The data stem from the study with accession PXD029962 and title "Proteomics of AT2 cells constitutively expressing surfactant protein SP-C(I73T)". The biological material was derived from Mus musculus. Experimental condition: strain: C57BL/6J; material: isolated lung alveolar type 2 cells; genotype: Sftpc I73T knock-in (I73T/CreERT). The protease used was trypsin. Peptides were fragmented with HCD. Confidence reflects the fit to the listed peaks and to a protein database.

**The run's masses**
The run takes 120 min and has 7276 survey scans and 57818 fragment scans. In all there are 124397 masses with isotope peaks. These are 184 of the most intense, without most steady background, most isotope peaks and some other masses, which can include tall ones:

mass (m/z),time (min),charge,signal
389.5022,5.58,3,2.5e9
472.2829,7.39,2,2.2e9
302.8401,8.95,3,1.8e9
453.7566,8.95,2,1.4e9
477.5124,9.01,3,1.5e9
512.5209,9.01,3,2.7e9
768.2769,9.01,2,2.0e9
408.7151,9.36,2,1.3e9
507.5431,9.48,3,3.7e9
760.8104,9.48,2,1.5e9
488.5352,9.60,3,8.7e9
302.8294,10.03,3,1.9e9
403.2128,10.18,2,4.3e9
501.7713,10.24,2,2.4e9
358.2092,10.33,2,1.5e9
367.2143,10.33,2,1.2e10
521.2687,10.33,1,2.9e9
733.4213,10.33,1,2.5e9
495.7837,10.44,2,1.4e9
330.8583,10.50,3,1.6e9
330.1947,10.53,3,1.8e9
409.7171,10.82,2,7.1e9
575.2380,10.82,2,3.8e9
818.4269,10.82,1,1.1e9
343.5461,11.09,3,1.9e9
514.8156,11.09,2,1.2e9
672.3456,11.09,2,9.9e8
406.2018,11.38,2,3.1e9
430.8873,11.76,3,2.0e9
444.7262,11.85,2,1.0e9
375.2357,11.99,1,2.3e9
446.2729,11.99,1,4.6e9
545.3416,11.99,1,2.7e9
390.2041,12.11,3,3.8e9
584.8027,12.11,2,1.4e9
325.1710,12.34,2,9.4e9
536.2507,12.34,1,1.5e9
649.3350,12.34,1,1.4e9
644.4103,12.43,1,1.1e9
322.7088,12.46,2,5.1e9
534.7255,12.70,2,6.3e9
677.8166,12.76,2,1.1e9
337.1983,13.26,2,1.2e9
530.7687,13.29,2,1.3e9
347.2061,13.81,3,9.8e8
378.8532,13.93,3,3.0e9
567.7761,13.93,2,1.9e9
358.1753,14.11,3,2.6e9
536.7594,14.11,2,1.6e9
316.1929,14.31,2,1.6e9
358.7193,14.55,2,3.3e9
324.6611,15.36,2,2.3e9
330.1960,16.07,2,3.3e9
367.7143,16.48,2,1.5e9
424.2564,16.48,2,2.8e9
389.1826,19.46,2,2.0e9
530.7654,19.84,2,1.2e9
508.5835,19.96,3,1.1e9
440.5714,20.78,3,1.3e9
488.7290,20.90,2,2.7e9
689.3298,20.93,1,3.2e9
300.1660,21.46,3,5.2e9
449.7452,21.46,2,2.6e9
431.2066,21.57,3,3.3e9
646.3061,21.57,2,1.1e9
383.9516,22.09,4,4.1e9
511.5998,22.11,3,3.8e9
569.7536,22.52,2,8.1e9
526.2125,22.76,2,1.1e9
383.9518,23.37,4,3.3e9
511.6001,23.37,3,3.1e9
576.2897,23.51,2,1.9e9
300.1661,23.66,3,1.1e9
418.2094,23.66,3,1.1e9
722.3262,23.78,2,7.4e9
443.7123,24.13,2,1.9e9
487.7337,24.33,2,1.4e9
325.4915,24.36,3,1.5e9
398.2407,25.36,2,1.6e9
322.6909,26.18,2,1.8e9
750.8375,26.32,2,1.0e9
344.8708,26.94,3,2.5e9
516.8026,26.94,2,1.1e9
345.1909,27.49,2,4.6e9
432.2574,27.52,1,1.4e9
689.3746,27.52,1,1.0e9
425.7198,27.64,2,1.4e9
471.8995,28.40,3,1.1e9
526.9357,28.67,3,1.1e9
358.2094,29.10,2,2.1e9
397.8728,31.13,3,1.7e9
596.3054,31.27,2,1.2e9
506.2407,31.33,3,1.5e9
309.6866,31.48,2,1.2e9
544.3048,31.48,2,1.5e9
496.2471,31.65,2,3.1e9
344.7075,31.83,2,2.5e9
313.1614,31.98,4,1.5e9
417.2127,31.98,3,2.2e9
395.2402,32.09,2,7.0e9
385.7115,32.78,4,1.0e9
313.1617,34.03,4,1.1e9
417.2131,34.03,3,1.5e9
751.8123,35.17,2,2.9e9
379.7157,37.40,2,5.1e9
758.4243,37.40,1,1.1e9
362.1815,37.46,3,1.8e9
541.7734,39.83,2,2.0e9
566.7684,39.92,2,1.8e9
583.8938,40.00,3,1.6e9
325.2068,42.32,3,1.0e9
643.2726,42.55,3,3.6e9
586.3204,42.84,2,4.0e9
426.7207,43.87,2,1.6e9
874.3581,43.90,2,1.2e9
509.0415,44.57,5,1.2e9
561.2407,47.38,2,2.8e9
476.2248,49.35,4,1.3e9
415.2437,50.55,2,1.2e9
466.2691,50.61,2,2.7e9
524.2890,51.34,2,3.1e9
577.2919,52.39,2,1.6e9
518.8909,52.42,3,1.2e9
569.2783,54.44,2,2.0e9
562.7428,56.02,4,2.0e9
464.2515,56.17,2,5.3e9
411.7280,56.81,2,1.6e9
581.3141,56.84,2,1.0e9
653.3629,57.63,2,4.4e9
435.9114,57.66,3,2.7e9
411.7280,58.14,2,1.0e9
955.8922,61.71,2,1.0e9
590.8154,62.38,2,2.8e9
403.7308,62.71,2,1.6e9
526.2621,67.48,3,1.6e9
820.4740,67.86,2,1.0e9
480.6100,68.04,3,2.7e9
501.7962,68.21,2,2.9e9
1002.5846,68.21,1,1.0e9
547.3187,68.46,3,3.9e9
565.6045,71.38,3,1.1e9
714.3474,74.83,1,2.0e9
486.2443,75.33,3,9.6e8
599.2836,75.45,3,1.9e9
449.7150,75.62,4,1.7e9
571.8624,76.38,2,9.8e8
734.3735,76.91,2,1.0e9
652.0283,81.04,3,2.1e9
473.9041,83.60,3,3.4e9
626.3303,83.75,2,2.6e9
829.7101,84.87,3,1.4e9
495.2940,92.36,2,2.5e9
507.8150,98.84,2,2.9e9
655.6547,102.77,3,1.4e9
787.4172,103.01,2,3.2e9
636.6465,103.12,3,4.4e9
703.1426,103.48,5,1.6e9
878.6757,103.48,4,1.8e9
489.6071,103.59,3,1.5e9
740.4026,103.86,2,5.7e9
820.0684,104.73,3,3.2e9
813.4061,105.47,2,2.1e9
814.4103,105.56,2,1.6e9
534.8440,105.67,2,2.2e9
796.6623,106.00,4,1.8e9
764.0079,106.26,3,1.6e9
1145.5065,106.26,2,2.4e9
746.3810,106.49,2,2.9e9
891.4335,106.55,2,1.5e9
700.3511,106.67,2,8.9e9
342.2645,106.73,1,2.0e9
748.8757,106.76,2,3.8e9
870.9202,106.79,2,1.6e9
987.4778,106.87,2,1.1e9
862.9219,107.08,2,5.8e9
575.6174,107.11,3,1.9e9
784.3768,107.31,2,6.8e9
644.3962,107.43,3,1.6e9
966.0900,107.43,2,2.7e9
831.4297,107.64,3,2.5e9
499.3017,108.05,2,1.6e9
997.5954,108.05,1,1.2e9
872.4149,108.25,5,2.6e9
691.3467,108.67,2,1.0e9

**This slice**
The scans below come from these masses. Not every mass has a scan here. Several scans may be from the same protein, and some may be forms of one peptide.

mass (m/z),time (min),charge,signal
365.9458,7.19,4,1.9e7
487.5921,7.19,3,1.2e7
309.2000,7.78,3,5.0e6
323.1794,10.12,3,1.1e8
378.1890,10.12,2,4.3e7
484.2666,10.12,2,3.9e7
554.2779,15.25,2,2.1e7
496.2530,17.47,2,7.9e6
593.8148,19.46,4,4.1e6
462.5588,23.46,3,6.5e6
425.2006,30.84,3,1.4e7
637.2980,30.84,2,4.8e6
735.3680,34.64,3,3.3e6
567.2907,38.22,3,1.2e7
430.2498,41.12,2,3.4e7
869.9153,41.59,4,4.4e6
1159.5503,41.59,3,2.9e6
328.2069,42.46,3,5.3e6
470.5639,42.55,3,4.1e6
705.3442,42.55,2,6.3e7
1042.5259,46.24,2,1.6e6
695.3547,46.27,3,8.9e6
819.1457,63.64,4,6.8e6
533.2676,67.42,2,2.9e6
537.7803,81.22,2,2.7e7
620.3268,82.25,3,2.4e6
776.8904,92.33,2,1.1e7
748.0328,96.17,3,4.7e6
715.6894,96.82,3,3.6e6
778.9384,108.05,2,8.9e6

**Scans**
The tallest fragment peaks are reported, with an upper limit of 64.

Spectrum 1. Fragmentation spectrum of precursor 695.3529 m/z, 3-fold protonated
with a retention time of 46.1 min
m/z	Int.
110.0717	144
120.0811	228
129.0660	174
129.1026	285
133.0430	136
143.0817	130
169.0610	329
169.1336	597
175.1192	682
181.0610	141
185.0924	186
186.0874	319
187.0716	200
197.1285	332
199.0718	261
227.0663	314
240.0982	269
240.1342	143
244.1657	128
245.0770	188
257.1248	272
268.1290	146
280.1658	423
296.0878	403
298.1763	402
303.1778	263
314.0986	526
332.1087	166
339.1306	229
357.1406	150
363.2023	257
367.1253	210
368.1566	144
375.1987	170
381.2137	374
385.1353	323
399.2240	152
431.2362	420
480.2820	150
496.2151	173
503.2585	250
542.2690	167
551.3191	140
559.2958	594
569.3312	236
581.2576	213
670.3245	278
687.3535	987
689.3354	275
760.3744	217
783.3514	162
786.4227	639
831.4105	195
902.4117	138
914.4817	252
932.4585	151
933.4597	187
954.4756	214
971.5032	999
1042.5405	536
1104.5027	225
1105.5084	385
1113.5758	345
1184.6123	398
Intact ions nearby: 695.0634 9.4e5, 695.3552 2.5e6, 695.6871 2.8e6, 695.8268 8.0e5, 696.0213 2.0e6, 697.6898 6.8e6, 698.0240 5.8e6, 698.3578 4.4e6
Ranking:
  EDSAPVTTVAAAGQVQQQQR | 99%
From: Protein phosphatase 1 regulatory subunit 14C (Ppp1r14c, Q8R4S0)
Ion assignments:
971.5032 → y8+
687.3535 → y5+
175.1192 → y1+
786.4227 → y6+
169.1336 → internal PV-CO
559.2958 → y4+
1042.5405 → y9+
314.0986 → b3-H2O+
280.1658 → internal PVT-H2O
431.2362 → y3+
298.1763 → internal PVT
1184.6123 → y11+
1113.5758 → y10+
197.1285 → internal PV
385.1353 → b4-H2O+
186.0874 → internal GQ
227.0663 → b2-H2O+
670.3245 → y5-NH3+
257.1248 → internal QQ
303.1778 → y2+
914.4817 → y7+
569.3312 → internal PVTTVA
954.4756 → y8-NH3+
581.2576 → b6-H2O+
245.0770 → b2+
129.0660 → internal AG
542.2690 → y4-NH3+
332.1087 → b3+
783.3514 → b8-H2O+
399.2240 → internal PVTT
143.0817 → internal AA

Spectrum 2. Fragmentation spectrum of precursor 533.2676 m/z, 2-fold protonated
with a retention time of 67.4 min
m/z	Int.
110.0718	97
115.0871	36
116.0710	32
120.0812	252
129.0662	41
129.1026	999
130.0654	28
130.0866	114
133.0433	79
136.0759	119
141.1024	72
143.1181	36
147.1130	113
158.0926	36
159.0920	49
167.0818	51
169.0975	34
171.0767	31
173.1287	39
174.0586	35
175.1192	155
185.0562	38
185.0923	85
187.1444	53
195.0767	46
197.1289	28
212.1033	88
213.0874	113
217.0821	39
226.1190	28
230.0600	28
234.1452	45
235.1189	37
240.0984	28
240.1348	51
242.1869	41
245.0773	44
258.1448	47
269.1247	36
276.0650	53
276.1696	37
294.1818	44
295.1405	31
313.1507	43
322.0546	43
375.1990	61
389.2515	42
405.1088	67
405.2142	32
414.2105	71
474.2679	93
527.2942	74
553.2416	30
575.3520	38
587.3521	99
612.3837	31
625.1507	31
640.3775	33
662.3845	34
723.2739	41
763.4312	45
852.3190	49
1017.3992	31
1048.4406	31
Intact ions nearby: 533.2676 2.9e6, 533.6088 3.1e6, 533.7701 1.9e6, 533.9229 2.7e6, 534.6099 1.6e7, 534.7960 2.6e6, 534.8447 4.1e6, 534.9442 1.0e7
Ranking:
  [+42.0106]-METSSVLTR | 90%
From: Cytosolic endo-beta-N-acetylglucosaminidase (Engase, Q8BX80)
Ion assignments:
175.1192 → y1+
763.4312 → y7+
389.2515 → y3+
575.3520 → y5+
276.1696 → y2+
158.0926 → y1-NH3+
174.0586 → b1+
662.3845 → y6+

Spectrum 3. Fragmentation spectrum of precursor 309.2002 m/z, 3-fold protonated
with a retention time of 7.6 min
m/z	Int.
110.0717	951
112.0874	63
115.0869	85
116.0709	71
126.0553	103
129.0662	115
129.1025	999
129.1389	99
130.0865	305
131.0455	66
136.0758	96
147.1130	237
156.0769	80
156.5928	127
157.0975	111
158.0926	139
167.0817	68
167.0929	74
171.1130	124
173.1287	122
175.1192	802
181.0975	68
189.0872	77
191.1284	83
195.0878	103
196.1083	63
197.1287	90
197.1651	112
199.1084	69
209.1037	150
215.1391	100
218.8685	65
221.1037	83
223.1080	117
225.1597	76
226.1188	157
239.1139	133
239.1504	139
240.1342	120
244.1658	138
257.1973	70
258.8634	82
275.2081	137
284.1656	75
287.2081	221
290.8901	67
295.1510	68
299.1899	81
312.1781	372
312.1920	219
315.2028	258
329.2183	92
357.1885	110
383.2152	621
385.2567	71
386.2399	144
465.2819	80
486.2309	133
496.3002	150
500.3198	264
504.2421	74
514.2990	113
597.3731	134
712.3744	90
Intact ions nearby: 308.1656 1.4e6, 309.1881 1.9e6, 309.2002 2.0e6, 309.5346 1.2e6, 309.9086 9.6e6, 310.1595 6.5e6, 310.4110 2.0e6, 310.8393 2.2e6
Ranking:
  KLSPPQKK | 99%
From: Protein phosphatase 1 regulatory subunit 14C (Ppp1r14c, Q8R4S0)
Ion assignments:
129.1025 → y1-H2O+
130.0865 → y1-NH3+
500.3198 → y4+
147.1130 → y1+
312.1920 → b3-NH3+
386.2399 → y3-NH3+
275.2081 → y2+
597.3731 → y5+
329.2183 → b3+
299.1899 → y5++
225.1597 → b2-NH3+
385.2567 → y3-H2O+
257.1973 → y2-H2O+

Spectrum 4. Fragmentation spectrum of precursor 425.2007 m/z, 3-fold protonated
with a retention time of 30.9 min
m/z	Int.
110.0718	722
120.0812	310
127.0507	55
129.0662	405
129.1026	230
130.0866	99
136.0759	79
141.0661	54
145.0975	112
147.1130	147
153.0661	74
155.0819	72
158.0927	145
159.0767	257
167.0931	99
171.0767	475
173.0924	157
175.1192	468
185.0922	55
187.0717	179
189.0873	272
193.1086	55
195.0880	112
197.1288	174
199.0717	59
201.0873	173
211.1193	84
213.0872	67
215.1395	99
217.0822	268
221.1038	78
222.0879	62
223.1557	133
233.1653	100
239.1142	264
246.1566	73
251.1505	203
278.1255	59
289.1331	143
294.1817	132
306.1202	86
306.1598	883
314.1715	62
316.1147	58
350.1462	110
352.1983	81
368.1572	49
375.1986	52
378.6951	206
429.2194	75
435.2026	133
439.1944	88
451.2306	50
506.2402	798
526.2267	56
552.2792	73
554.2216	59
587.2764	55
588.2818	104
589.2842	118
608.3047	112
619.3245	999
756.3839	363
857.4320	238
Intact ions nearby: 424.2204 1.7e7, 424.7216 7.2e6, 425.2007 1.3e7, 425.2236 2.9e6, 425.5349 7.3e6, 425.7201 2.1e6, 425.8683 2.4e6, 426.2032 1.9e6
Ranking:
  TDAETHLAEMR | 99%
From: Nuclear mitotic apparatus protein 1 (Numa1, E9Q7G0)
Ion assignments:
619.3245 → y5+
306.1598 → y2+
506.2402 → y4+
110.0718 → Imm-H
175.1192 → y1+
756.3839 → y6+
189.0873 → a2+
217.0822 → b2+
239.1142 → internal TH
159.0767 → internal DA-CO
857.4320 → y7+
378.6951 → y6++
251.1505 → internal HL
187.0717 → internal DA
201.0873 → internal AE
173.0924 → internal AE-CO
158.0927 → y1-NH3+
289.1331 → y2-NH3+
223.1557 → internal HL-CO
435.2026 → y3+
350.1462 → internal ETH-H2O
439.1944 → internal AETH
211.1193 → internal TH-CO
352.1983 → internal THL
221.1038 → internal TH-H2O
429.2194 → y7++
314.1715 → internal LAE
199.0717 → b2-H2O+
316.1147 → internal DAE
451.2306 → internal HLAE
368.1572 → internal ETH

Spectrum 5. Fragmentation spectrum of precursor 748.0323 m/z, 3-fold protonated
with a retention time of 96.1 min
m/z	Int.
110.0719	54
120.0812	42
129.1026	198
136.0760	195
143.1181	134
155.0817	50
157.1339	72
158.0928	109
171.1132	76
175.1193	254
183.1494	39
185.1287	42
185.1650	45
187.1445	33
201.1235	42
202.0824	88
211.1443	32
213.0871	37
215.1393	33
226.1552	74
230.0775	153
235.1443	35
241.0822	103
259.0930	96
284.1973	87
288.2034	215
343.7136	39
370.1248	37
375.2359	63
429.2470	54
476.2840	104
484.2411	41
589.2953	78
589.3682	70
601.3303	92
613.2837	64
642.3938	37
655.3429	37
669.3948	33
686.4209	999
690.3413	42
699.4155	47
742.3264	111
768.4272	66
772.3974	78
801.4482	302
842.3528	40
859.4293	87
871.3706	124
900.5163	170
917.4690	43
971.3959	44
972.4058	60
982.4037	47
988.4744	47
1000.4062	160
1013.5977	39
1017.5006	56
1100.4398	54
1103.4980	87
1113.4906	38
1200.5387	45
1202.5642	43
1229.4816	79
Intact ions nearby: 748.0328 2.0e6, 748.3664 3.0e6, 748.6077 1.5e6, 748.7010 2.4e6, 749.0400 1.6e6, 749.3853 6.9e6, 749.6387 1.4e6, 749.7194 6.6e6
Ranking:
  EESAPVESQGQLPSPHHGSLR | 40%
  anything else | 60%
From: Transmembrane protein 169 (Tmem169, Q8BG50), if the peptide is right
Ion assignments:
175.1193 → y1+
288.2034 → y2+
742.3264 → b7+
158.0928 → y1-NH3+
241.0822 → b2-H2O+
259.0930 → b2+
613.2837 → b6+
375.2359 → y3+
110.0719 → Imm-H

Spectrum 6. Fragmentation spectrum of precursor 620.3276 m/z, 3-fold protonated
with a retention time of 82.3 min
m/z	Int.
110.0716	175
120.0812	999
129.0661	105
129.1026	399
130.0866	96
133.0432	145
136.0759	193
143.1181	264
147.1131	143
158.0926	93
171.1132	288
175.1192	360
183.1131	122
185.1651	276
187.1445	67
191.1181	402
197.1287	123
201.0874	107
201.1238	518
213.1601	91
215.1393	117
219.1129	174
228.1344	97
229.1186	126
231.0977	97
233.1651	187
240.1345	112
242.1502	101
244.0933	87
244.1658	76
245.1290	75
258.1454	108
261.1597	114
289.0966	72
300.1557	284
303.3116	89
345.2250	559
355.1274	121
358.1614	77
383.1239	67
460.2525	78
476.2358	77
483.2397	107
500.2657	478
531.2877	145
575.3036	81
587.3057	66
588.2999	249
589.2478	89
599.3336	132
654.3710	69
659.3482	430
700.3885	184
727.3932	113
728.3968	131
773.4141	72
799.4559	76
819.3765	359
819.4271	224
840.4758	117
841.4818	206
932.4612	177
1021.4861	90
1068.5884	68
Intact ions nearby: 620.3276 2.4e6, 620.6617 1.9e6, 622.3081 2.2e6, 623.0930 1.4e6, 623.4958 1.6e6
Ranking:
  LTKEDLVQIC[+57.0215]GAADGIR | 99%
From: Upstream-binding protein 1 (Ubp1, Q811S7)
Ion assignments:
345.2250 → y3+
659.3482 → y7+
175.1192 → y1+
819.3765 → y8+
700.3885 → b6+
932.4612 → y9+
133.0432 → Imm-C(cam)
531.2877 → y5+
197.1287 → b2-H2O+
215.1393 → b2+
158.0926 → y1-NH3+
244.0933 → internal ADG
460.2525 → y4+
358.1614 → internal EDL
799.4559 → b7+
289.0966 → internal C[+57.0215]GA
187.1445 → a2+
587.3057 → b5+

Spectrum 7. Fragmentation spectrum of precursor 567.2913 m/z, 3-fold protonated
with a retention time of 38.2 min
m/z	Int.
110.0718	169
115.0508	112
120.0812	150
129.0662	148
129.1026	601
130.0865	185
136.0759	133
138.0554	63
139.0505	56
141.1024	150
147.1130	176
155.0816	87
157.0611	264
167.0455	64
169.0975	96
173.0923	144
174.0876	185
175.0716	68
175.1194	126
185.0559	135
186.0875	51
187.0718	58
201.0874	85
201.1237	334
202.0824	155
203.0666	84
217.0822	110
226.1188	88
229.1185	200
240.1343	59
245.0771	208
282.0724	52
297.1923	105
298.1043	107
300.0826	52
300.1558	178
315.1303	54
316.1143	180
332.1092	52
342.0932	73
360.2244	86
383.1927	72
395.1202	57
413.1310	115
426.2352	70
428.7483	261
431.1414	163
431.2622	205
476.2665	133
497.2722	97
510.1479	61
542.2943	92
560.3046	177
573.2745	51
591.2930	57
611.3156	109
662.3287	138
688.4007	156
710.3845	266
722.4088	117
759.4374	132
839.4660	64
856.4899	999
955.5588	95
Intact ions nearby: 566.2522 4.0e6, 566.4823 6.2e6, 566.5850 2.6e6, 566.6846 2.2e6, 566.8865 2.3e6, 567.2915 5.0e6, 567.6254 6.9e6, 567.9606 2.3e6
Ranking:
  NSDEADLVPAKEANVK | 99%
From: Chromobox protein homolog 1 (Cbx1, P83917)
Ion assignments:
856.4899 → y8+
129.1026 → y1-H2O+
428.7483 → y8++
431.2622 → y4+
174.0876 → a2+
130.0865 → y1-NH3+
316.1143 → internal DEA
300.1558 → internal ADL
560.3046 → y5+
147.1130 → y1+
431.1414 → internal DEAD
688.4007 → y6+
202.0824 → b2+
185.0559 → b2-NH3+
759.4374 → y7+
611.3156 → internal PAKEAN
298.1043 → internal DEA-H2O
297.1923 → internal PAK
497.2722 → internal PAKEA
955.5588 → y9+
542.2943 → y5-H2O+
360.2244 → y3+
426.2352 → internal PAKE
839.4660 → y8-NH3+
315.1303 → internal EAN
332.1092 → internal SDE
300.0826 → b3-NH3+

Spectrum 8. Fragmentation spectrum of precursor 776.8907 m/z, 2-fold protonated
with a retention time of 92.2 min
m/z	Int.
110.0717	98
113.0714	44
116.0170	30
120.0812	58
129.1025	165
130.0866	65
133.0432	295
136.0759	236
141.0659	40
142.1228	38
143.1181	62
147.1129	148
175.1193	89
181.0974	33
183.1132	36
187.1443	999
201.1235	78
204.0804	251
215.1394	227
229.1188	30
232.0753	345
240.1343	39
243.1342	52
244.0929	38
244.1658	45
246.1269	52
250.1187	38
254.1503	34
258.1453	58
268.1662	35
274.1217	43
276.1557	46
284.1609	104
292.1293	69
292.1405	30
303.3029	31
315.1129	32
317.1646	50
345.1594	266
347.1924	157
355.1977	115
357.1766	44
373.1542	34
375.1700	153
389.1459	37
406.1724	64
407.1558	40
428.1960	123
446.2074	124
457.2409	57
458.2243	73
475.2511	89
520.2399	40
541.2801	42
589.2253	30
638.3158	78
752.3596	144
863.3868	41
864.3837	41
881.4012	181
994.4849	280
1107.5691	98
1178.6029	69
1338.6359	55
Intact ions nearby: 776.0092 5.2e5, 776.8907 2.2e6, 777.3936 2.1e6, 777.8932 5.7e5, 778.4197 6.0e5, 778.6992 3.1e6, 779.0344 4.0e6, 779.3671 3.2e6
Ranking:
  TIC[+57.0215]AILENYQAEK | 99%
From: Serine--tRNA ligase, cytoplasmic (Sars1, P26638)
Ion assignments:
187.1443 → a2+
232.0753 → internal C[+57.0215]A
133.0432 → Imm-C(cam)
994.4849 → y8+
345.1594 → internal IC[+57.0215]A
204.0804 → internal C[+57.0215]A-CO
136.0759 → Imm-Y
215.1394 → b2+
881.4012 → y7+
129.1025 → y1-H2O+
347.1924 → y3+
375.1700 → b3+
147.1129 → y1+
752.3596 → y6+
446.2074 → b4+
428.1960 → b4-H2O+
1107.5691 → y9+
475.2511 → y4+
638.3158 → y5+
458.2243 → y4-NH3+
1178.6029 → y10+
292.1293 → internal YQ
130.0866 → y1-NH3+
406.1724 → internal NYQ
258.1453 → y2-H2O+
457.2409 → y4-H2O+
1338.6359 → y11+
246.1269 → internal IC[+57.0215]-CO
243.1342 → internal LE
276.1557 → y2+
357.1766 → internal LEN
274.1217 → internal IC[+57.0215]
541.2801 → b5-H2O+
864.3837 → y7-H2O+ 13C
863.3868 → y7-H2O+
407.1558 → internal ENY
520.2399 → internal LENY
244.0929 → internal EN
389.1459 → internal ENY-H2O

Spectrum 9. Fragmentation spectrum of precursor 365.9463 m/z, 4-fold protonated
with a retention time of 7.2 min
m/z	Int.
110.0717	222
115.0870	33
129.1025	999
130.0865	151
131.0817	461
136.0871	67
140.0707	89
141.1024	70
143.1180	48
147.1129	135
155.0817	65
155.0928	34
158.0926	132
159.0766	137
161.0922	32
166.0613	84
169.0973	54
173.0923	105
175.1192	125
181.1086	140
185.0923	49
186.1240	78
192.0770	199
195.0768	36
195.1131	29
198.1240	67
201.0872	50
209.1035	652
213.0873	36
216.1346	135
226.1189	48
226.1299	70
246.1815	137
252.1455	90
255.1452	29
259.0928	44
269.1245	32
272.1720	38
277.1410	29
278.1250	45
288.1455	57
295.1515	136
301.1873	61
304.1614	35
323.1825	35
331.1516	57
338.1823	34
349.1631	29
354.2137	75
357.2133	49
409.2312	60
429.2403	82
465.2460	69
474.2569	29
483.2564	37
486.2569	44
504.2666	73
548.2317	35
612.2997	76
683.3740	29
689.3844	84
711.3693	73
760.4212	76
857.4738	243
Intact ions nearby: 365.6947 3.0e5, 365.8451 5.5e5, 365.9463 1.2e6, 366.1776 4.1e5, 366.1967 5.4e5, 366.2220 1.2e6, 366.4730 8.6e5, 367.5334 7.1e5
Ranking:
  SAETSKPAGKEEVK | 99%
From: Myosin light chain kinase, smooth muscle (Mylk, Q6PDN3)
Ion assignments:
129.1025 → y1-H2O+
131.0817 → a2+
857.4738 → y8+
130.0865 → y1-NH3+
246.1815 → y2+
159.0766 → b2+
147.1129 → y1+
689.3844 → y6+
429.2403 → y8++
760.4212 → y7+
612.2997 → internal PAGKEE
354.2137 → internal KPAG
504.2666 → y4+
357.2133 → y3-H2O+
226.1189 → internal PAG
486.2569 → y4-H2O+
483.2564 → internal PAGKE

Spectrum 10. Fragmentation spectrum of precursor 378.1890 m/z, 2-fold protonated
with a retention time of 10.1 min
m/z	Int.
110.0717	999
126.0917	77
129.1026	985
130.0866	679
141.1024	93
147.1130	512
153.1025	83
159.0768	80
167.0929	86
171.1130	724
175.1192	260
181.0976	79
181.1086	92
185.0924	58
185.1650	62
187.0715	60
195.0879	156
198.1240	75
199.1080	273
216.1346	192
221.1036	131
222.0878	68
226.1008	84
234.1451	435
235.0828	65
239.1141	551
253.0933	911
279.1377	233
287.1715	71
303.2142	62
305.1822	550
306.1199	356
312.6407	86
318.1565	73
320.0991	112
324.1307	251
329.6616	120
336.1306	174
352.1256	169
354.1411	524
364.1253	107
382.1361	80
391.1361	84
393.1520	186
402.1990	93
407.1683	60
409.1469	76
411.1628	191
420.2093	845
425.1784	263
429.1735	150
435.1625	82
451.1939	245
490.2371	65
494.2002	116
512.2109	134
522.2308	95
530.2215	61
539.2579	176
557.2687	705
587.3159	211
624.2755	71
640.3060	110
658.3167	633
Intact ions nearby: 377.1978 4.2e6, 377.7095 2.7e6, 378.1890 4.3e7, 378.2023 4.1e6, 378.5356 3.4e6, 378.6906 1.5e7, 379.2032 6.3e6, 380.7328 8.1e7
Ranking:
  PTHDASK | 99%
From: Filamin-A (Flna, Q8BTM8)
Ion assignments:
110.0717 → Imm-H
129.1026 → y1-H2O+
253.0933 → internal HD
420.2093 → y4+
171.1130 → a2+
557.2687 → y5+
130.0866 → y1-NH3+
658.3167 → y6+
239.1141 → internal TH
305.1822 → y3+
354.1411 → internal THD
147.1130 → y1+
234.1451 → y2+
199.1080 → b2+
425.1784 → internal THDA
324.1307 → internal HDA
451.1939 → b4+
279.1377 → y5++
216.1346 → y2-H2O+
411.1628 → internal HDAS
539.2579 → y5-H2O+
336.1306 → internal THD-H2O
221.1036 → internal TH-H2O
329.6616 → y6++
640.3060 → y6-H2O+
522.2308 → b5+
402.1990 → y4-H2O+
226.1008 → b4++
159.0768 → internal AS
181.0976 → b2-H2O+
318.1565 → b3-H2O+
287.1715 → y3-H2O+
187.0715 → internal DA

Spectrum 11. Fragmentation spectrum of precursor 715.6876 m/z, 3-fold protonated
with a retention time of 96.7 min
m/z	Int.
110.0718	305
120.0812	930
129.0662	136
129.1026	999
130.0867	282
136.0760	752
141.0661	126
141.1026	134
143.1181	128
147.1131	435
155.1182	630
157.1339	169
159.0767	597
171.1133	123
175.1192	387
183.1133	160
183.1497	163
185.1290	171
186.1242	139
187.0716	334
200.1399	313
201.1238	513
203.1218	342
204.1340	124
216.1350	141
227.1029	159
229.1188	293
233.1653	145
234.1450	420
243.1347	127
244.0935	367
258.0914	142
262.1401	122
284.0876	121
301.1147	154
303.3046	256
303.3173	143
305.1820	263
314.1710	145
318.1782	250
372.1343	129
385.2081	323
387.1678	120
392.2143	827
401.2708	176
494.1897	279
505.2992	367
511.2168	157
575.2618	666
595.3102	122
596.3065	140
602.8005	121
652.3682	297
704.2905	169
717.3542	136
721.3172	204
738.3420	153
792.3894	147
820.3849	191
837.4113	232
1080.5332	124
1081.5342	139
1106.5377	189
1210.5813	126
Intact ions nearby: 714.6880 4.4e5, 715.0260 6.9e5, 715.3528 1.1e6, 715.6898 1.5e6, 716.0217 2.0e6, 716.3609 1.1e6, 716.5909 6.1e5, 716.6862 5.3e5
Ranking:
  LGED[-18.0106]NINVVEGNEQFISASK | 50%
  LGE[-18.0106]DNINVVEGNEQFISASK | 35%
Same sequence; the site is what is uncertain.
From: Serine protease 1 (PRSS1, P00760, Bos taurus), a common contaminant
Ion assignments, assuming the first:
129.1026 → y1-H2O+
120.0812 → Imm-F
392.2143 → y4+
147.1131 → y1+
234.1450 → y2+
505.2992 → y5+
385.2081 → internal VVEG
652.3682 → y6+
130.0867 → y1-NH3+
494.1897 → b5-NH3+
305.1820 → y3+
837.4113 → b8+
721.3172 → b7-NH3+
820.3849 → b8-NH3+
511.2168 → b5+
301.1147 → internal EGN
738.3420 → b7+
216.1350 → y2-H2O+
1081.5342 → y10+ 13C
143.1181 → a2+
1080.5332 → y10+
171.1133 → b2+
284.0876 → internal GED[-18.0106]

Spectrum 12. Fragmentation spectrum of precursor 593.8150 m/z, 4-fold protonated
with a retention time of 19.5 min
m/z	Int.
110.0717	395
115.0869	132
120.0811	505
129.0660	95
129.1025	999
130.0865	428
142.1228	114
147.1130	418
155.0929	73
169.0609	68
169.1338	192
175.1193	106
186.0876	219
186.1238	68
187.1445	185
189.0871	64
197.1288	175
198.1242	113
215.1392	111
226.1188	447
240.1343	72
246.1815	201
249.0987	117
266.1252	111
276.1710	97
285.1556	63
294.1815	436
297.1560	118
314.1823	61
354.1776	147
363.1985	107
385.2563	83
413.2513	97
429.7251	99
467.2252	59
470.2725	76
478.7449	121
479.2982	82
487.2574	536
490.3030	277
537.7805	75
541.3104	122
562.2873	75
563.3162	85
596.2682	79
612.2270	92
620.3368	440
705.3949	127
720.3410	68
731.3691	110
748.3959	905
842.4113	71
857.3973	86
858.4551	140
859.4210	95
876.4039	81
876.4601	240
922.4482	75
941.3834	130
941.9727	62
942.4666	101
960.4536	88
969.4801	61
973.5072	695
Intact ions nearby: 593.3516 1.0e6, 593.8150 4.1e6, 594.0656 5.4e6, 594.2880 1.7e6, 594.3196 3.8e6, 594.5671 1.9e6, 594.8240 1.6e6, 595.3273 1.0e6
Ranking:
  KGQVGATGNEKRPESQGSAPVFK | 99%
From: Myosin light chain kinase, smooth muscle (Mylk, Q6PDN3)
Ion assignments:
129.1025 → y1-H2O+
120.0811 → Imm-F
294.1815 → y2+
130.0865 → y1-NH3+
147.1130 → y1+
490.3030 → y4+
197.1288 → y3++
705.3949 → y7+
541.3104 → b6+
297.1560 → b3-NH3+
198.1242 → b4-H2O++
942.4666 → b10+
276.1710 → y2-H2O+
413.2513 → b4+
385.2563 → a4+
470.2725 → b5+
186.1238 → b2+
285.1556 → internal GQV
941.9727 → b19++
314.1823 → b3+

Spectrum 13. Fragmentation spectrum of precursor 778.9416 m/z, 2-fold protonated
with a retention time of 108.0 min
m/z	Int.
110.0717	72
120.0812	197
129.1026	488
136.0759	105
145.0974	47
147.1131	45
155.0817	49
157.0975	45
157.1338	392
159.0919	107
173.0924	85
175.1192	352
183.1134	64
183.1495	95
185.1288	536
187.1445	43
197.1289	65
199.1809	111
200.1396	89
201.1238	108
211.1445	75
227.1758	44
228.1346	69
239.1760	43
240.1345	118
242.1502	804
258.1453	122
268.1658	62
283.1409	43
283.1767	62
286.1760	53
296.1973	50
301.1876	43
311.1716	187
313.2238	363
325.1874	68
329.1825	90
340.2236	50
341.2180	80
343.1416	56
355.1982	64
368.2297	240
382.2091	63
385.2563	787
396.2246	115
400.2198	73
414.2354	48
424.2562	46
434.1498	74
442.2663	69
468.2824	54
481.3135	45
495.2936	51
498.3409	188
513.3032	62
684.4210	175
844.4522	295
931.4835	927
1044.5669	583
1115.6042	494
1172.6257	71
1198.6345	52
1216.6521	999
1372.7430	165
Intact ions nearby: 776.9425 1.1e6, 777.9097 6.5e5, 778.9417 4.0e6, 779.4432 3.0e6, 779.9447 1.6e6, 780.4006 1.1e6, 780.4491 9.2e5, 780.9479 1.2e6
Ranking:
  LAGVTALSC[+57.0215]WLPLR | 90%
From: Acyl-protein thioesterase 1 (Lypla1, P97823)
Ion assignments:
1216.6521 → y10+
931.4835 → y7+
242.1502 → b3+
385.2563 → y3+
1044.5669 → y8+
185.1288 → b2+
1115.6042 → y9+
129.1026 → internal GV-CO
157.1338 → a2+
313.2238 → a4+
175.1192 → y1+
844.4522 → y6+
368.2297 → y3-NH3+
498.3409 → y4+
684.4210 → y5+
1372.7430 → y12+
258.1453 → internal GVT
240.1345 → internal GVT-H2O
201.1238 → internal VT
159.0919 → Imm-W
183.1495 → internal LP-CO
329.1825 → internal AGVT
173.0924 → internal TA
341.2180 → b4+
211.1445 → internal LP
434.1498 → internal SC[+57.0215]W
1172.6257 → b11+
442.2663 → b5+
228.1346 → internal AGV
183.1134 → internal VT-H2O
268.1658 → internal TAL-H2O
513.3032 → b6+
286.1760 → internal TAL
1198.6345 → y10-H2O+
495.2936 → b6-H2O+
155.0817 → internal TA-H2O
145.0974 → internal TA-CO
424.2562 → b5-H2O+
481.3135 → y4-NH3+
157.0975 → internal GV

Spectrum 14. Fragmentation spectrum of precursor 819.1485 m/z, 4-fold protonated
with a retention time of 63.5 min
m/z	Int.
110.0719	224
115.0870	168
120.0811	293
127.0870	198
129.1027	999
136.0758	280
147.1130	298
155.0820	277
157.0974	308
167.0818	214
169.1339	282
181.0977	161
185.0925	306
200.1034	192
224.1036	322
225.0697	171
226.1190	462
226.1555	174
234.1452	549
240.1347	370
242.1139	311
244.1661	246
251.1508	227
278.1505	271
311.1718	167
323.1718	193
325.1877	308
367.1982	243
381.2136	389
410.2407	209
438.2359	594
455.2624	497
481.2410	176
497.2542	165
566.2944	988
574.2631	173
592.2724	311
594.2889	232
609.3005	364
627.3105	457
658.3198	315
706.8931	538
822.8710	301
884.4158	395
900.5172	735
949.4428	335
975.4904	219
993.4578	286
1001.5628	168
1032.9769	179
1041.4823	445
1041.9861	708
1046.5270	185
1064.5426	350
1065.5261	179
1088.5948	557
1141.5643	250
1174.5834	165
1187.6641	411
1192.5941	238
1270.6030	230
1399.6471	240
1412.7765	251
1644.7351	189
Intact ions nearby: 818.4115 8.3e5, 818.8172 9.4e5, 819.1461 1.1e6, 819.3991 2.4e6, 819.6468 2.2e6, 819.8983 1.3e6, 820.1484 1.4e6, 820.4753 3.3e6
Ranking:
  EKGPSQPPTAAQPSGPVNMEETRPEGGYFSK | 90%
From: PALM2-AKAP2 fusion protein (Pakap, O54931)
Ion assignments:
129.1027 → y1-H2O+
566.2944 → internal PPTAAQ
1041.9861 → y19++ 13C
438.2359 → internal PPTAA
234.1452 → y2+
627.3105 → b6+
1041.4823 → y19++
884.4158 → y8+
381.2136 → y3+
240.1347 → b2-H2O+
609.3005 → b6-H2O+
1064.5426 → b11+
949.4428 → y17++
224.1036 → internal GPS-H2O
658.3198 → y6+
242.1139 → internal GPS
822.8710 → y14++
147.1130 → y1+
120.0811 → Imm-F
136.0758 → Imm-Y
1141.5643 → y10+
367.1982 → internal PPTA
1399.6471 → y12+
1192.5941 → b12+
1270.6030 → y11+
975.4904 → b10-H2O+
323.1718 → internal QPP
1644.7351 → y14+
1046.5270 → b11-H2O+
1032.9769 → y19-NH3++
481.2410 → b5-H2O+
311.1718 → internal PVN
1174.5834 → b12-H2O+
497.2542 → b10++

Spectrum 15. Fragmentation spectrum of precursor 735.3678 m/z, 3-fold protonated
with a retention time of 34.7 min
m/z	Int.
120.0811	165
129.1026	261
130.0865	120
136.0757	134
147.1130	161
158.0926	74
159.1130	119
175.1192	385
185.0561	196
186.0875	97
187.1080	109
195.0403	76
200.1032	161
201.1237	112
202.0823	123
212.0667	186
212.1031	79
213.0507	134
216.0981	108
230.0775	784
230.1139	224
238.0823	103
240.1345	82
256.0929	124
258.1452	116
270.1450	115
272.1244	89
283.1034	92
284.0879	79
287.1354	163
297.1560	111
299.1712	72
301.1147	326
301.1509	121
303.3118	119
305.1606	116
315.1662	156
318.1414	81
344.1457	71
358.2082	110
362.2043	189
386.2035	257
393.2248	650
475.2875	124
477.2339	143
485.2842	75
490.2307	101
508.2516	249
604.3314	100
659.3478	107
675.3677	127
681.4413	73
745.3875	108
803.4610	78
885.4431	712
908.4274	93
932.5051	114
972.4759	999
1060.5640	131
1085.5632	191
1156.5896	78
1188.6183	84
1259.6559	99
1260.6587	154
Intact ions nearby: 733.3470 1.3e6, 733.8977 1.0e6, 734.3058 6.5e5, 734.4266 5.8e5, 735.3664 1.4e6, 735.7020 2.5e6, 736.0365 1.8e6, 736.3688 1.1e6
Ranking:
  DNAQTSVTQAQQEKAELSQK | 99%
From: Nuclear mitotic apparatus protein 1 (Numa1, E9Q7G0)
Ion assignments:
230.0775 → b2+
301.1147 → b3+
129.1026 → y1-H2O+
386.2035 → internal QEK
362.2043 → y3+
212.0667 → b2-H2O+
147.1130 → y1+
213.0507 → b2-NH3+
1060.5640 → y9+
675.3677 → y6+
475.2875 → y4+
202.0823 → a2+
301.1509 → internal AQT
130.0865 → y1-NH3+
258.1452 → y2-NH3+
932.5051 → y8+
604.3314 → y5+
1259.6559 → y11+
283.1034 → b3-H2O+
1188.6183 → y10+
284.0879 → b3-NH3+
803.4610 → y7+

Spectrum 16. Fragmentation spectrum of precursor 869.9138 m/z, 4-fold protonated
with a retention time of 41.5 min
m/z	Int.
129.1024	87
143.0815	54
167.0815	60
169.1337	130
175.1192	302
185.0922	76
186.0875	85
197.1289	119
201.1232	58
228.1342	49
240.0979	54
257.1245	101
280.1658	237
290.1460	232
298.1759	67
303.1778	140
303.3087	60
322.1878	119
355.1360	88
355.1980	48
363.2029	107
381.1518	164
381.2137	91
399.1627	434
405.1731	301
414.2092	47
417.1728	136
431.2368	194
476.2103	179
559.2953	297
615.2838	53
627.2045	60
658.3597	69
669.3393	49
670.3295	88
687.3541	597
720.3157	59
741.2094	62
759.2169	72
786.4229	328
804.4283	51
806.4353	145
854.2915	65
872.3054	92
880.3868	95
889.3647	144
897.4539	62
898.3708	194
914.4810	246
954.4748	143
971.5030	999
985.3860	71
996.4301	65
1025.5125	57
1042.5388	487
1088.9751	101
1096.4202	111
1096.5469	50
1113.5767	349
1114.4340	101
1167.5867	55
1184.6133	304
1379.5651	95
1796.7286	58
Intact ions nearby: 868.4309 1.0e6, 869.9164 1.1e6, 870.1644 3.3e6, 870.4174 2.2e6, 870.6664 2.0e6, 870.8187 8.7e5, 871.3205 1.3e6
Compared with scan 1, the neutral mass is about 1392.59 Da heavier. The peaks in common include that scan's y4+, y5+, y6+, y7+, y8+, y9+, y10+ and y11+.
Ranking:
  GGTGGSPGSSSSSGSSREDSAPVTTVAAAGQVQQQQR | 90%
From: Protein phosphatase 1 regulatory subunit 14C (Ppp1r14c, Q8R4S0)
Ion assignments:
971.5030 → y8+
687.3541 → y5+
1042.5388 → y9+
399.1627 → b6-H2O+
1113.5767 → y10+
786.4229 → y6+
1184.6133 → y11+
175.1192 → y1+
559.2953 → y4+
914.4810 → y7+
280.1658 → internal PVT-H2O
431.2368 → y3+
898.3708 → b21++
889.3647 → b21-H2O++
954.4748 → y8-NH3+
303.1778 → y2+
417.1728 → b6+
169.1337 → internal PV-CO
197.1289 → internal PV
1088.9751 → b25-NH3++
257.1245 → internal QQ
670.3295 → y5-NH3+
186.0875 → internal GQ
185.0922 → internal SP
298.1759 → internal PVT
996.4301 → b23++
897.4539 → y7-NH3+
167.0815 → internal SP-H2O
201.1232 → internal VT
1025.5125 → y9-NH3+
1167.5867 → y11-NH3+
143.0815 → internal AA
1096.5469 → y10-NH3+
228.1342 → internal QV
355.1980 → internal SAPV
414.2092 → y3-NH3+

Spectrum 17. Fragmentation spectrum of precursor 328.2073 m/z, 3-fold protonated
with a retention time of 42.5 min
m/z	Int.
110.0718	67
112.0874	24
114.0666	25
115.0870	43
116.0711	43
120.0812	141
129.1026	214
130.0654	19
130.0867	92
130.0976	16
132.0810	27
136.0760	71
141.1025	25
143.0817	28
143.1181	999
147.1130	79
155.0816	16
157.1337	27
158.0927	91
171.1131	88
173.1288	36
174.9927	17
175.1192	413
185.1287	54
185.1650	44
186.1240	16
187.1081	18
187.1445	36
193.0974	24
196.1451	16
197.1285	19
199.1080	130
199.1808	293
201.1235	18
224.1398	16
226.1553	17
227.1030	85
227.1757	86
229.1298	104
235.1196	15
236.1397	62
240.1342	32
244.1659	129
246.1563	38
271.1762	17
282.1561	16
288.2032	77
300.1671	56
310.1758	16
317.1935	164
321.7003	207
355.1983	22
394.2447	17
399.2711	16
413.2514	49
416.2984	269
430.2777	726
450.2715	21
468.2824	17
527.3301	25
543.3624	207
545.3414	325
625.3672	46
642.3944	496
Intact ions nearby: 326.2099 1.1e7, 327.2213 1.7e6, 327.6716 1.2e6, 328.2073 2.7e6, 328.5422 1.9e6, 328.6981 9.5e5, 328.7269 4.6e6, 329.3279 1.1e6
Ranking:
  GIAVPEKLR | 99%
From: Serine--tRNA ligase, cytoplasmic (Sars1, P26638)
Ion assignments:
143.1181 → a2+
642.3944 → y5+
175.1192 → y1+
545.3414 → y4+
416.2984 → y3+
321.7003 → y5++
199.1080 → internal PE-CO
158.0927 → y1-NH3+
171.1131 → b2+
227.1030 → internal PE
288.2032 → y2+
185.1287 → internal IA
625.3672 → y5-NH3+
157.1337 → internal IA-CO
527.3301 → y4-H2O+
112.0874 → Imm-R-NH3
355.1983 → internal PEK
197.1285 → internal VP
468.2824 → internal PEKL
271.1762 → y2-NH3+
224.1398 → b3-H2O+
399.2711 → y3-NH3+

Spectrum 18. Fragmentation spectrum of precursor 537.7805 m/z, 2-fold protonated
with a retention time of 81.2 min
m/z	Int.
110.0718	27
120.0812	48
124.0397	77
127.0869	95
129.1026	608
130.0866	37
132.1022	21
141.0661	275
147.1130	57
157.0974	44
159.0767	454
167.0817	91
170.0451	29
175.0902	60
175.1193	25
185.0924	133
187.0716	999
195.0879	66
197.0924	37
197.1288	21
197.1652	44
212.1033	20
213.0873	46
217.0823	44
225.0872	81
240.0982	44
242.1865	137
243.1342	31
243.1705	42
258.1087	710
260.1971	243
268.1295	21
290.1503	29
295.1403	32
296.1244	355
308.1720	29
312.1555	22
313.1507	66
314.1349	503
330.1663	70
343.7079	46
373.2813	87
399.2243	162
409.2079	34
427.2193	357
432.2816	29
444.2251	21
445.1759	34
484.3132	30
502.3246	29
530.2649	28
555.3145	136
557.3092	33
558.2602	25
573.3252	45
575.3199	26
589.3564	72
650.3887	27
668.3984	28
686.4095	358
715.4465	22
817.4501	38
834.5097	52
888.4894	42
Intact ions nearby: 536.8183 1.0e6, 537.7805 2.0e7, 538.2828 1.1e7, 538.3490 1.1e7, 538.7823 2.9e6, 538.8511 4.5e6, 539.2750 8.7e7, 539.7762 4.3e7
Ranking:
  GEAMPSELKL | 99%
From: Glyoxylate reductase/hydroxypyruvate reductase (Grhpr, Q91Z53)
Ion assignments:
187.0716 → b2+
258.1087 → b3+
314.1349 → internal PSE
159.0767 → a2+
686.4095 → y6+
427.2193 → internal PSEL
296.1244 → internal PSE-H2O
260.1971 → y2+
242.1865 → y2-H2O+
555.3145 → internal PSELK
185.0924 → internal PS
167.0817 → internal PS-H2O
373.2813 → y3+
589.3564 → y5+
330.1663 → internal SEL
343.7079 → y6++
157.0974 → internal PS-CO
240.0982 → b3-H2O+
217.0823 → internal SE
243.1705 → y2-NH3+
888.4894 → y8+
817.4501 → y7+
445.1759 → internal MPSE
243.1342 → internal EL
484.3132 → y4-H2O+
502.3246 → y4+
668.3984 → y6-H2O+
312.1555 → internal SEL-H2O
132.1022 → y1+

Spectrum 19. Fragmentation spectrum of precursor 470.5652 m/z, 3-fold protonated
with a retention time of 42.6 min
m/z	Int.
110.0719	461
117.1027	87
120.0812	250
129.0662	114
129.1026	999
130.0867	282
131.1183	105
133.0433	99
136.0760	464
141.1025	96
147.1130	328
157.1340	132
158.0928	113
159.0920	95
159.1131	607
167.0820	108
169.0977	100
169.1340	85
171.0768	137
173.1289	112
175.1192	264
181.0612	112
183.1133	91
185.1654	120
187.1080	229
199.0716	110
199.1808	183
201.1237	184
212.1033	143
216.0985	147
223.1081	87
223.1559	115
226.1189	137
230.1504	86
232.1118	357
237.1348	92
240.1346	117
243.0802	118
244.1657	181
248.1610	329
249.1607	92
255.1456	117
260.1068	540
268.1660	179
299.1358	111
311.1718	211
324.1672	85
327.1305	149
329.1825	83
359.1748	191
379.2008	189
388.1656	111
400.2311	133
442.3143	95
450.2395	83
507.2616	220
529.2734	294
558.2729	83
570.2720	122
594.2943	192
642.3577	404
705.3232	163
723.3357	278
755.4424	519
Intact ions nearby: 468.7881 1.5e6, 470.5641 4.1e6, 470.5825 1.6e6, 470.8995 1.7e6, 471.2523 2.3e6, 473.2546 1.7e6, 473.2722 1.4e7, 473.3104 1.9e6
Ranking:
  VC[+57.0215]VQTVESGAMTK | 99%
From: Isocitrate dehydrogenase [NADP], mitochondrial (Idh2, P54071)
Ion assignments:
129.1026 → y1-H2O+
260.1068 → b2+
232.1118 → a2+
248.1610 → y2+
147.1130 → y1+
130.0867 → y1-NH3+
723.3357 → y7+
507.2616 → y5+
311.1718 → internal VQT-H2O
594.2943 → y6+
359.1748 → b3+
379.2008 → y3+
705.3232 → y7-H2O+
216.0985 → internal SGA
570.2720 → b5-H2O+
388.1656 → internal C[+57.0215]VQ
133.0433 → Imm-C(cam)
230.1504 → y2-H2O+
329.1825 → internal VQT
450.2395 → y4+

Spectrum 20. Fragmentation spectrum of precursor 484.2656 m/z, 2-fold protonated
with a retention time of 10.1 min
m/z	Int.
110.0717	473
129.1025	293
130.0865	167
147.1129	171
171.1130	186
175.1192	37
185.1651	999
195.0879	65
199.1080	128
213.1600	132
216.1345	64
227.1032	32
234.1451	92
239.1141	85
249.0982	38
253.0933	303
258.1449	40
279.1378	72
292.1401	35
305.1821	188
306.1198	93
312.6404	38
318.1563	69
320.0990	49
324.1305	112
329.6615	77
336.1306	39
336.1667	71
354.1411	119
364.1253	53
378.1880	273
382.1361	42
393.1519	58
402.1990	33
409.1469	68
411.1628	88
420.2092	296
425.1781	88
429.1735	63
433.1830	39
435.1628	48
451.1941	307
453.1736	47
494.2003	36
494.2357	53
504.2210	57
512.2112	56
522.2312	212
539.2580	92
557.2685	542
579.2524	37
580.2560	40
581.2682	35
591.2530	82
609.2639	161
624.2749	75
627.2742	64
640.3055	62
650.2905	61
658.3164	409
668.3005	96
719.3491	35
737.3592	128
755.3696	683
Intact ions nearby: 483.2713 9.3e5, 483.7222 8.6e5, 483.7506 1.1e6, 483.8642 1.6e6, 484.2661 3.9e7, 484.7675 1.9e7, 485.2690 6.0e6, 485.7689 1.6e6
Against scan 10, the neutral mass is about 212.15 Da heavier. The two peak together, so the shorter may have broken off the longer in the ion source. Recurring here: scan 10's y1+, y2+, y3+, y4+, y5+, y5++, y6+ and y6++.
Ranking:
  VLPTHDASK | 99%
From: Filamin-A (Flna, Q8BTM8)
Ion assignments:
185.1651 → a2+
755.3696 → y7+
557.2685 → y5+
110.0717 → Imm-H
658.3164 → y6+
451.1941 → internal PTHD
253.0933 → internal HD
420.2092 → y4+
129.1025 → y1-H2O+
378.1880 → y7++
522.2312 → internal PTHDA
305.1821 → y3+
171.1130 → internal PT-CO
147.1129 → y1+
130.0865 → y1-NH3+
609.2639 → internal PTHDAS
213.1600 → b2+
199.1080 → internal PT
737.3592 → y7-H2O+
354.1411 → internal THD
324.1305 → internal HDA
234.1451 → y2+
539.2580 → y5-H2O+
425.1781 → internal THDA
411.1628 → internal HDAS
239.1141 → internal TH
329.6615 → y6++
279.1378 → y5++
336.1667 → internal PTH
318.1563 → internal PTH-H2O
216.1345 → y2-H2O+
640.3055 → y6-H2O+
336.1306 → internal THD-H2O
402.1990 → y4-H2O+

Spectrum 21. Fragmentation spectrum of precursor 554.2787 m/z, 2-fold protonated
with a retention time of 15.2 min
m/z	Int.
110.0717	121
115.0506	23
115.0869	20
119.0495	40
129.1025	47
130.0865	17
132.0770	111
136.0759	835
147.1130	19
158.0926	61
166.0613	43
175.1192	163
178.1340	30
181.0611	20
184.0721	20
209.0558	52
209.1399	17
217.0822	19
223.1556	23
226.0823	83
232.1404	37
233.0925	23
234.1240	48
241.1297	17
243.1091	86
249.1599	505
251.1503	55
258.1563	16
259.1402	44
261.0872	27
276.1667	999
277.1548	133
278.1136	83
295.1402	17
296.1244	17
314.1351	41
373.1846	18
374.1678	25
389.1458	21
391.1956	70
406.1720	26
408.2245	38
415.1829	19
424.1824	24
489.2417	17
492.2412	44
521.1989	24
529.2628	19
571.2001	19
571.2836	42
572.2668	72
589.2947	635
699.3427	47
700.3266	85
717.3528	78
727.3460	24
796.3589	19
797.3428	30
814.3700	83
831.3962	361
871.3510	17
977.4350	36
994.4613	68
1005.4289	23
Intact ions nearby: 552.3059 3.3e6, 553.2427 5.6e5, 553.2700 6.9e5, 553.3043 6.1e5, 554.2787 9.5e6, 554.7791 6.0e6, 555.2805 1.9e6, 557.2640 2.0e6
Ranking:
  LYNQPTDTR | 99%
From: Solute carrier family 25 member 35 (Slc25a35, Q5SWT3)
Ion assignments:
276.1667 → y2+
136.0759 → Imm-Y
589.2947 → y5+
249.1599 → a2+
831.3962 → y7+
175.1192 → y1+
277.1548 → b2+
243.1091 → internal NQ
700.3266 → b6-NH3+
278.1136 → internal YN
814.3700 → b7-H2O+
717.3528 → b6+
572.2668 → y5-NH3+
391.1956 → b3+
994.4613 → y8+
158.0926 → y1-NH3+
699.3427 → b6-H2O+
492.2412 → y4+
571.2836 → y5-H2O+
314.1351 → internal PTD
977.4350 → y8-NH3+
406.1720 → internal YNQ
374.1678 → b3-NH3+
217.0822 → internal TD
415.1829 → internal PTDT
373.1846 → b3-H2O+
296.1244 → internal PTD-H2O
258.1563 → y2-H2O+

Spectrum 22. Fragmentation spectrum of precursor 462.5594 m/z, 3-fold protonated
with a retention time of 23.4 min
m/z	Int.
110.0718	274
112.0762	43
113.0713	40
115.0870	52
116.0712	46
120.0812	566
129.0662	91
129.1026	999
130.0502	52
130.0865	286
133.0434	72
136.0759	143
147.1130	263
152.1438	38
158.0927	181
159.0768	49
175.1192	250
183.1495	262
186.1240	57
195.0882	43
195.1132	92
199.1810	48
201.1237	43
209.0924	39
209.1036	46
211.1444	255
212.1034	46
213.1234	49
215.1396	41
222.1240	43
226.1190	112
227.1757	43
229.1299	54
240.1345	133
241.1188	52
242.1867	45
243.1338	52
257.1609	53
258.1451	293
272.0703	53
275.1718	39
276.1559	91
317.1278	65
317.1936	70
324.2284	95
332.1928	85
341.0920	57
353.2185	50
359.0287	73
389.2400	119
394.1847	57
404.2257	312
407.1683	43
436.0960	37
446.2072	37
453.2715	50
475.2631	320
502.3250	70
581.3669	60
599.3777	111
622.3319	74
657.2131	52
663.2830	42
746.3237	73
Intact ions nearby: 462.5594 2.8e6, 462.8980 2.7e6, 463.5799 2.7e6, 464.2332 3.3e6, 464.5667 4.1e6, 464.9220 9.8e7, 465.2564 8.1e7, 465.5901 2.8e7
Ranking:
  NAAHGPDTFASAAR | 99%
From: Nucleoside diphosphate kinase homolog 7 (Nme7, Q9QXL8)
Ion assignments:
120.0812 → Imm-F
475.2631 → y5+
404.2257 → y4+
110.0718 → Imm-H
175.1192 → y1+
158.0927 → a2+
622.3319 → y6+
746.3237 → b8-H2O+
317.1936 → y3+
394.1847 → b4+
229.1299 → a3+
407.1683 → internal HGPD
663.2830 → b7+

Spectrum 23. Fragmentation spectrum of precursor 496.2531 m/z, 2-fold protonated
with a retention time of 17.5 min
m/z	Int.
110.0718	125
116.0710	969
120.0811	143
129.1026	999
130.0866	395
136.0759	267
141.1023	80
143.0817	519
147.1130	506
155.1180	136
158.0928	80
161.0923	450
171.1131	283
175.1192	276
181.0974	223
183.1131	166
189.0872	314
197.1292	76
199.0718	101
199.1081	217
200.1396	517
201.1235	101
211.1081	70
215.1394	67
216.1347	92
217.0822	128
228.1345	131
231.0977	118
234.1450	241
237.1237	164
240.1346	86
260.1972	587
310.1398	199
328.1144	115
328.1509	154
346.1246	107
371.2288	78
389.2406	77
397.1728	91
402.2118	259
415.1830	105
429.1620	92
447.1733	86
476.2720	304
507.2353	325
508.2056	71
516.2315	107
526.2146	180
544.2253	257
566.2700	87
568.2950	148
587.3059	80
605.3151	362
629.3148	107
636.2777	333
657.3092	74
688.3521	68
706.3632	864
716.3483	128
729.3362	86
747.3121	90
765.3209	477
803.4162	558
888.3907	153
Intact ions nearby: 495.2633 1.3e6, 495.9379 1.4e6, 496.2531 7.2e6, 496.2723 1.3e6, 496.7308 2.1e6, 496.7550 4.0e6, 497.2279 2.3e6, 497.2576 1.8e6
Ranking:
  STPTESELK | 99%
From: Trafficking protein particle complex subunit 2-like protein (Trappc2l, Q9JME7)
Ion assignments:
129.1026 → y1-H2O+
706.3632 → y6+
260.1972 → y2+
803.4162 → y7+
147.1130 → y1+
161.0923 → a2+
130.0866 → y1-NH3+
605.3151 → y5+
189.0872 → b2+
476.2720 → y4+
402.2118 → y7++
544.2253 → internal PTESE
310.1398 → internal PTE-H2O
328.1509 → internal PTE
328.1144 → internal ESE-H2O
346.1246 → internal ESE
516.2315 → b5+
415.1830 → internal PTES
447.1733 → internal TESE
587.3059 → y5-H2O+
371.2288 → y3-H2O+
389.2406 → y3+
657.3092 → internal PTESEL
688.3521 → y6-H2O+

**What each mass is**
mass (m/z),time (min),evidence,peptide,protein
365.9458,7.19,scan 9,SAETSKPAGKEEVK,Mylk
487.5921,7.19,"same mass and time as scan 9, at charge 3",SAETSKPAGKEEVK,Mylk
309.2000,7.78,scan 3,KLSPPQKK,Ppp1r14c
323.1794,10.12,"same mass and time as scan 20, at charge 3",VLPTHDASK,Flna
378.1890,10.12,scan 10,PTHDASK,Flna
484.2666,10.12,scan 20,VLPTHDASK,Flna
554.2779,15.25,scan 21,LYNQPTDTR,Slc25a35
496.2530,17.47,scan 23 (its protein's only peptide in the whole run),STPTESELK,Trappc2l (rests on one peptide)
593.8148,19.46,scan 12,KGQVGATGNEKRPESQGSAPVFK,Mylk
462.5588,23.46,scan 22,NAAHGPDTFASAAR,Nme7
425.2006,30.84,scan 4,TDAETHLAEMR,Numa1
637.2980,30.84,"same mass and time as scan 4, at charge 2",TDAETHLAEMR,Numa1
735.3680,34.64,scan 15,DNAQTSVTQAQQEKAELSQK,Numa1
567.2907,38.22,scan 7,NSDEADLVPAKEANVK,Cbx1
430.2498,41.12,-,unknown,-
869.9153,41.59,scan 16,GGTGGSPGSSSSSGSSREDSAPVTTVAAAGQVQQQQR,Ppp1r14c
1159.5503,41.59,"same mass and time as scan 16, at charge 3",GGTGGSPGSSSSSGSSREDSAPVTTVAAAGQVQQQQR,Ppp1r14c
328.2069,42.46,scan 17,GIAVPEKLR,Sars1
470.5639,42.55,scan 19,VC[+57.0215]VQTVESGAMTK,Idh2
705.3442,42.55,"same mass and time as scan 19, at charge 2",VC[+57.0215]VQTVESGAMTK,Idh2
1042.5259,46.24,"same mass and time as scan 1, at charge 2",EDSAPVTTVAAAGQVQQQQR,Ppp1r14c
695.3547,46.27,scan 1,EDSAPVTTVAAAGQVQQQQR,Ppp1r14c
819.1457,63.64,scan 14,EKGPSQPPTAAQPSGPVNMEETRPEGGYFSK,Pakap
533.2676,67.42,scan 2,[+42.0106]-METSSVLTR,Engase
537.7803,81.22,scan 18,GEAMPSELKL,Grhpr
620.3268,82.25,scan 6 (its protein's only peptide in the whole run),LTKEDLVQIC[+57.0215]GAADGIR,Ubp1 (rests on one peptide)
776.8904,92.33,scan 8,TIC[+57.0215]AILENYQAEK,Sars1
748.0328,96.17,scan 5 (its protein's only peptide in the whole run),EESAPVESQGQLPSPHHGSLR (only a guess),"Tmem169, if the peptide is right (rests on one peptide)"
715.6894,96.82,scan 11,LGED[-18.0106]NINVVEGNEQFISASK (site uncertain),"PRSS1 of Bos taurus, a contaminant"
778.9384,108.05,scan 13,LAGVTALSC[+57.0215]WLPLR,Lypla1

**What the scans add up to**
- Scans 1, 3 and 16: 3 peptides of Protein phosphatase 1 regulatory subunit 14C (Ppp1r14c, Q8R4S0). These scans cover residues 28-64 and 155-162 of its 164 residues.
- Scans 4 and 15: 2 peptides of Nuclear mitotic apparatus protein 1 (Numa1, E9Q7G0). These scans cover residues 626-645 and 1481-1491 of its 2094 residues.
- Scans 8 and 17: 2 peptides of Serine--tRNA ligase, cytoplasmic (Sars1, P26638). These scans cover residues 436-457 of its 512 residues.
- Scans 9 and 12: 2 peptides of Myosin light chain kinase, smooth muscle (Mylk, Q6PDN3). These scans cover residues 1078-1091 and 1101-1123 of its 1941 residues.
- Scans 10 and 20: 2 peptides of Filamin-A (Flna, Q8BTM8). These scans cover residues 1539-1547 of its 2647 residues.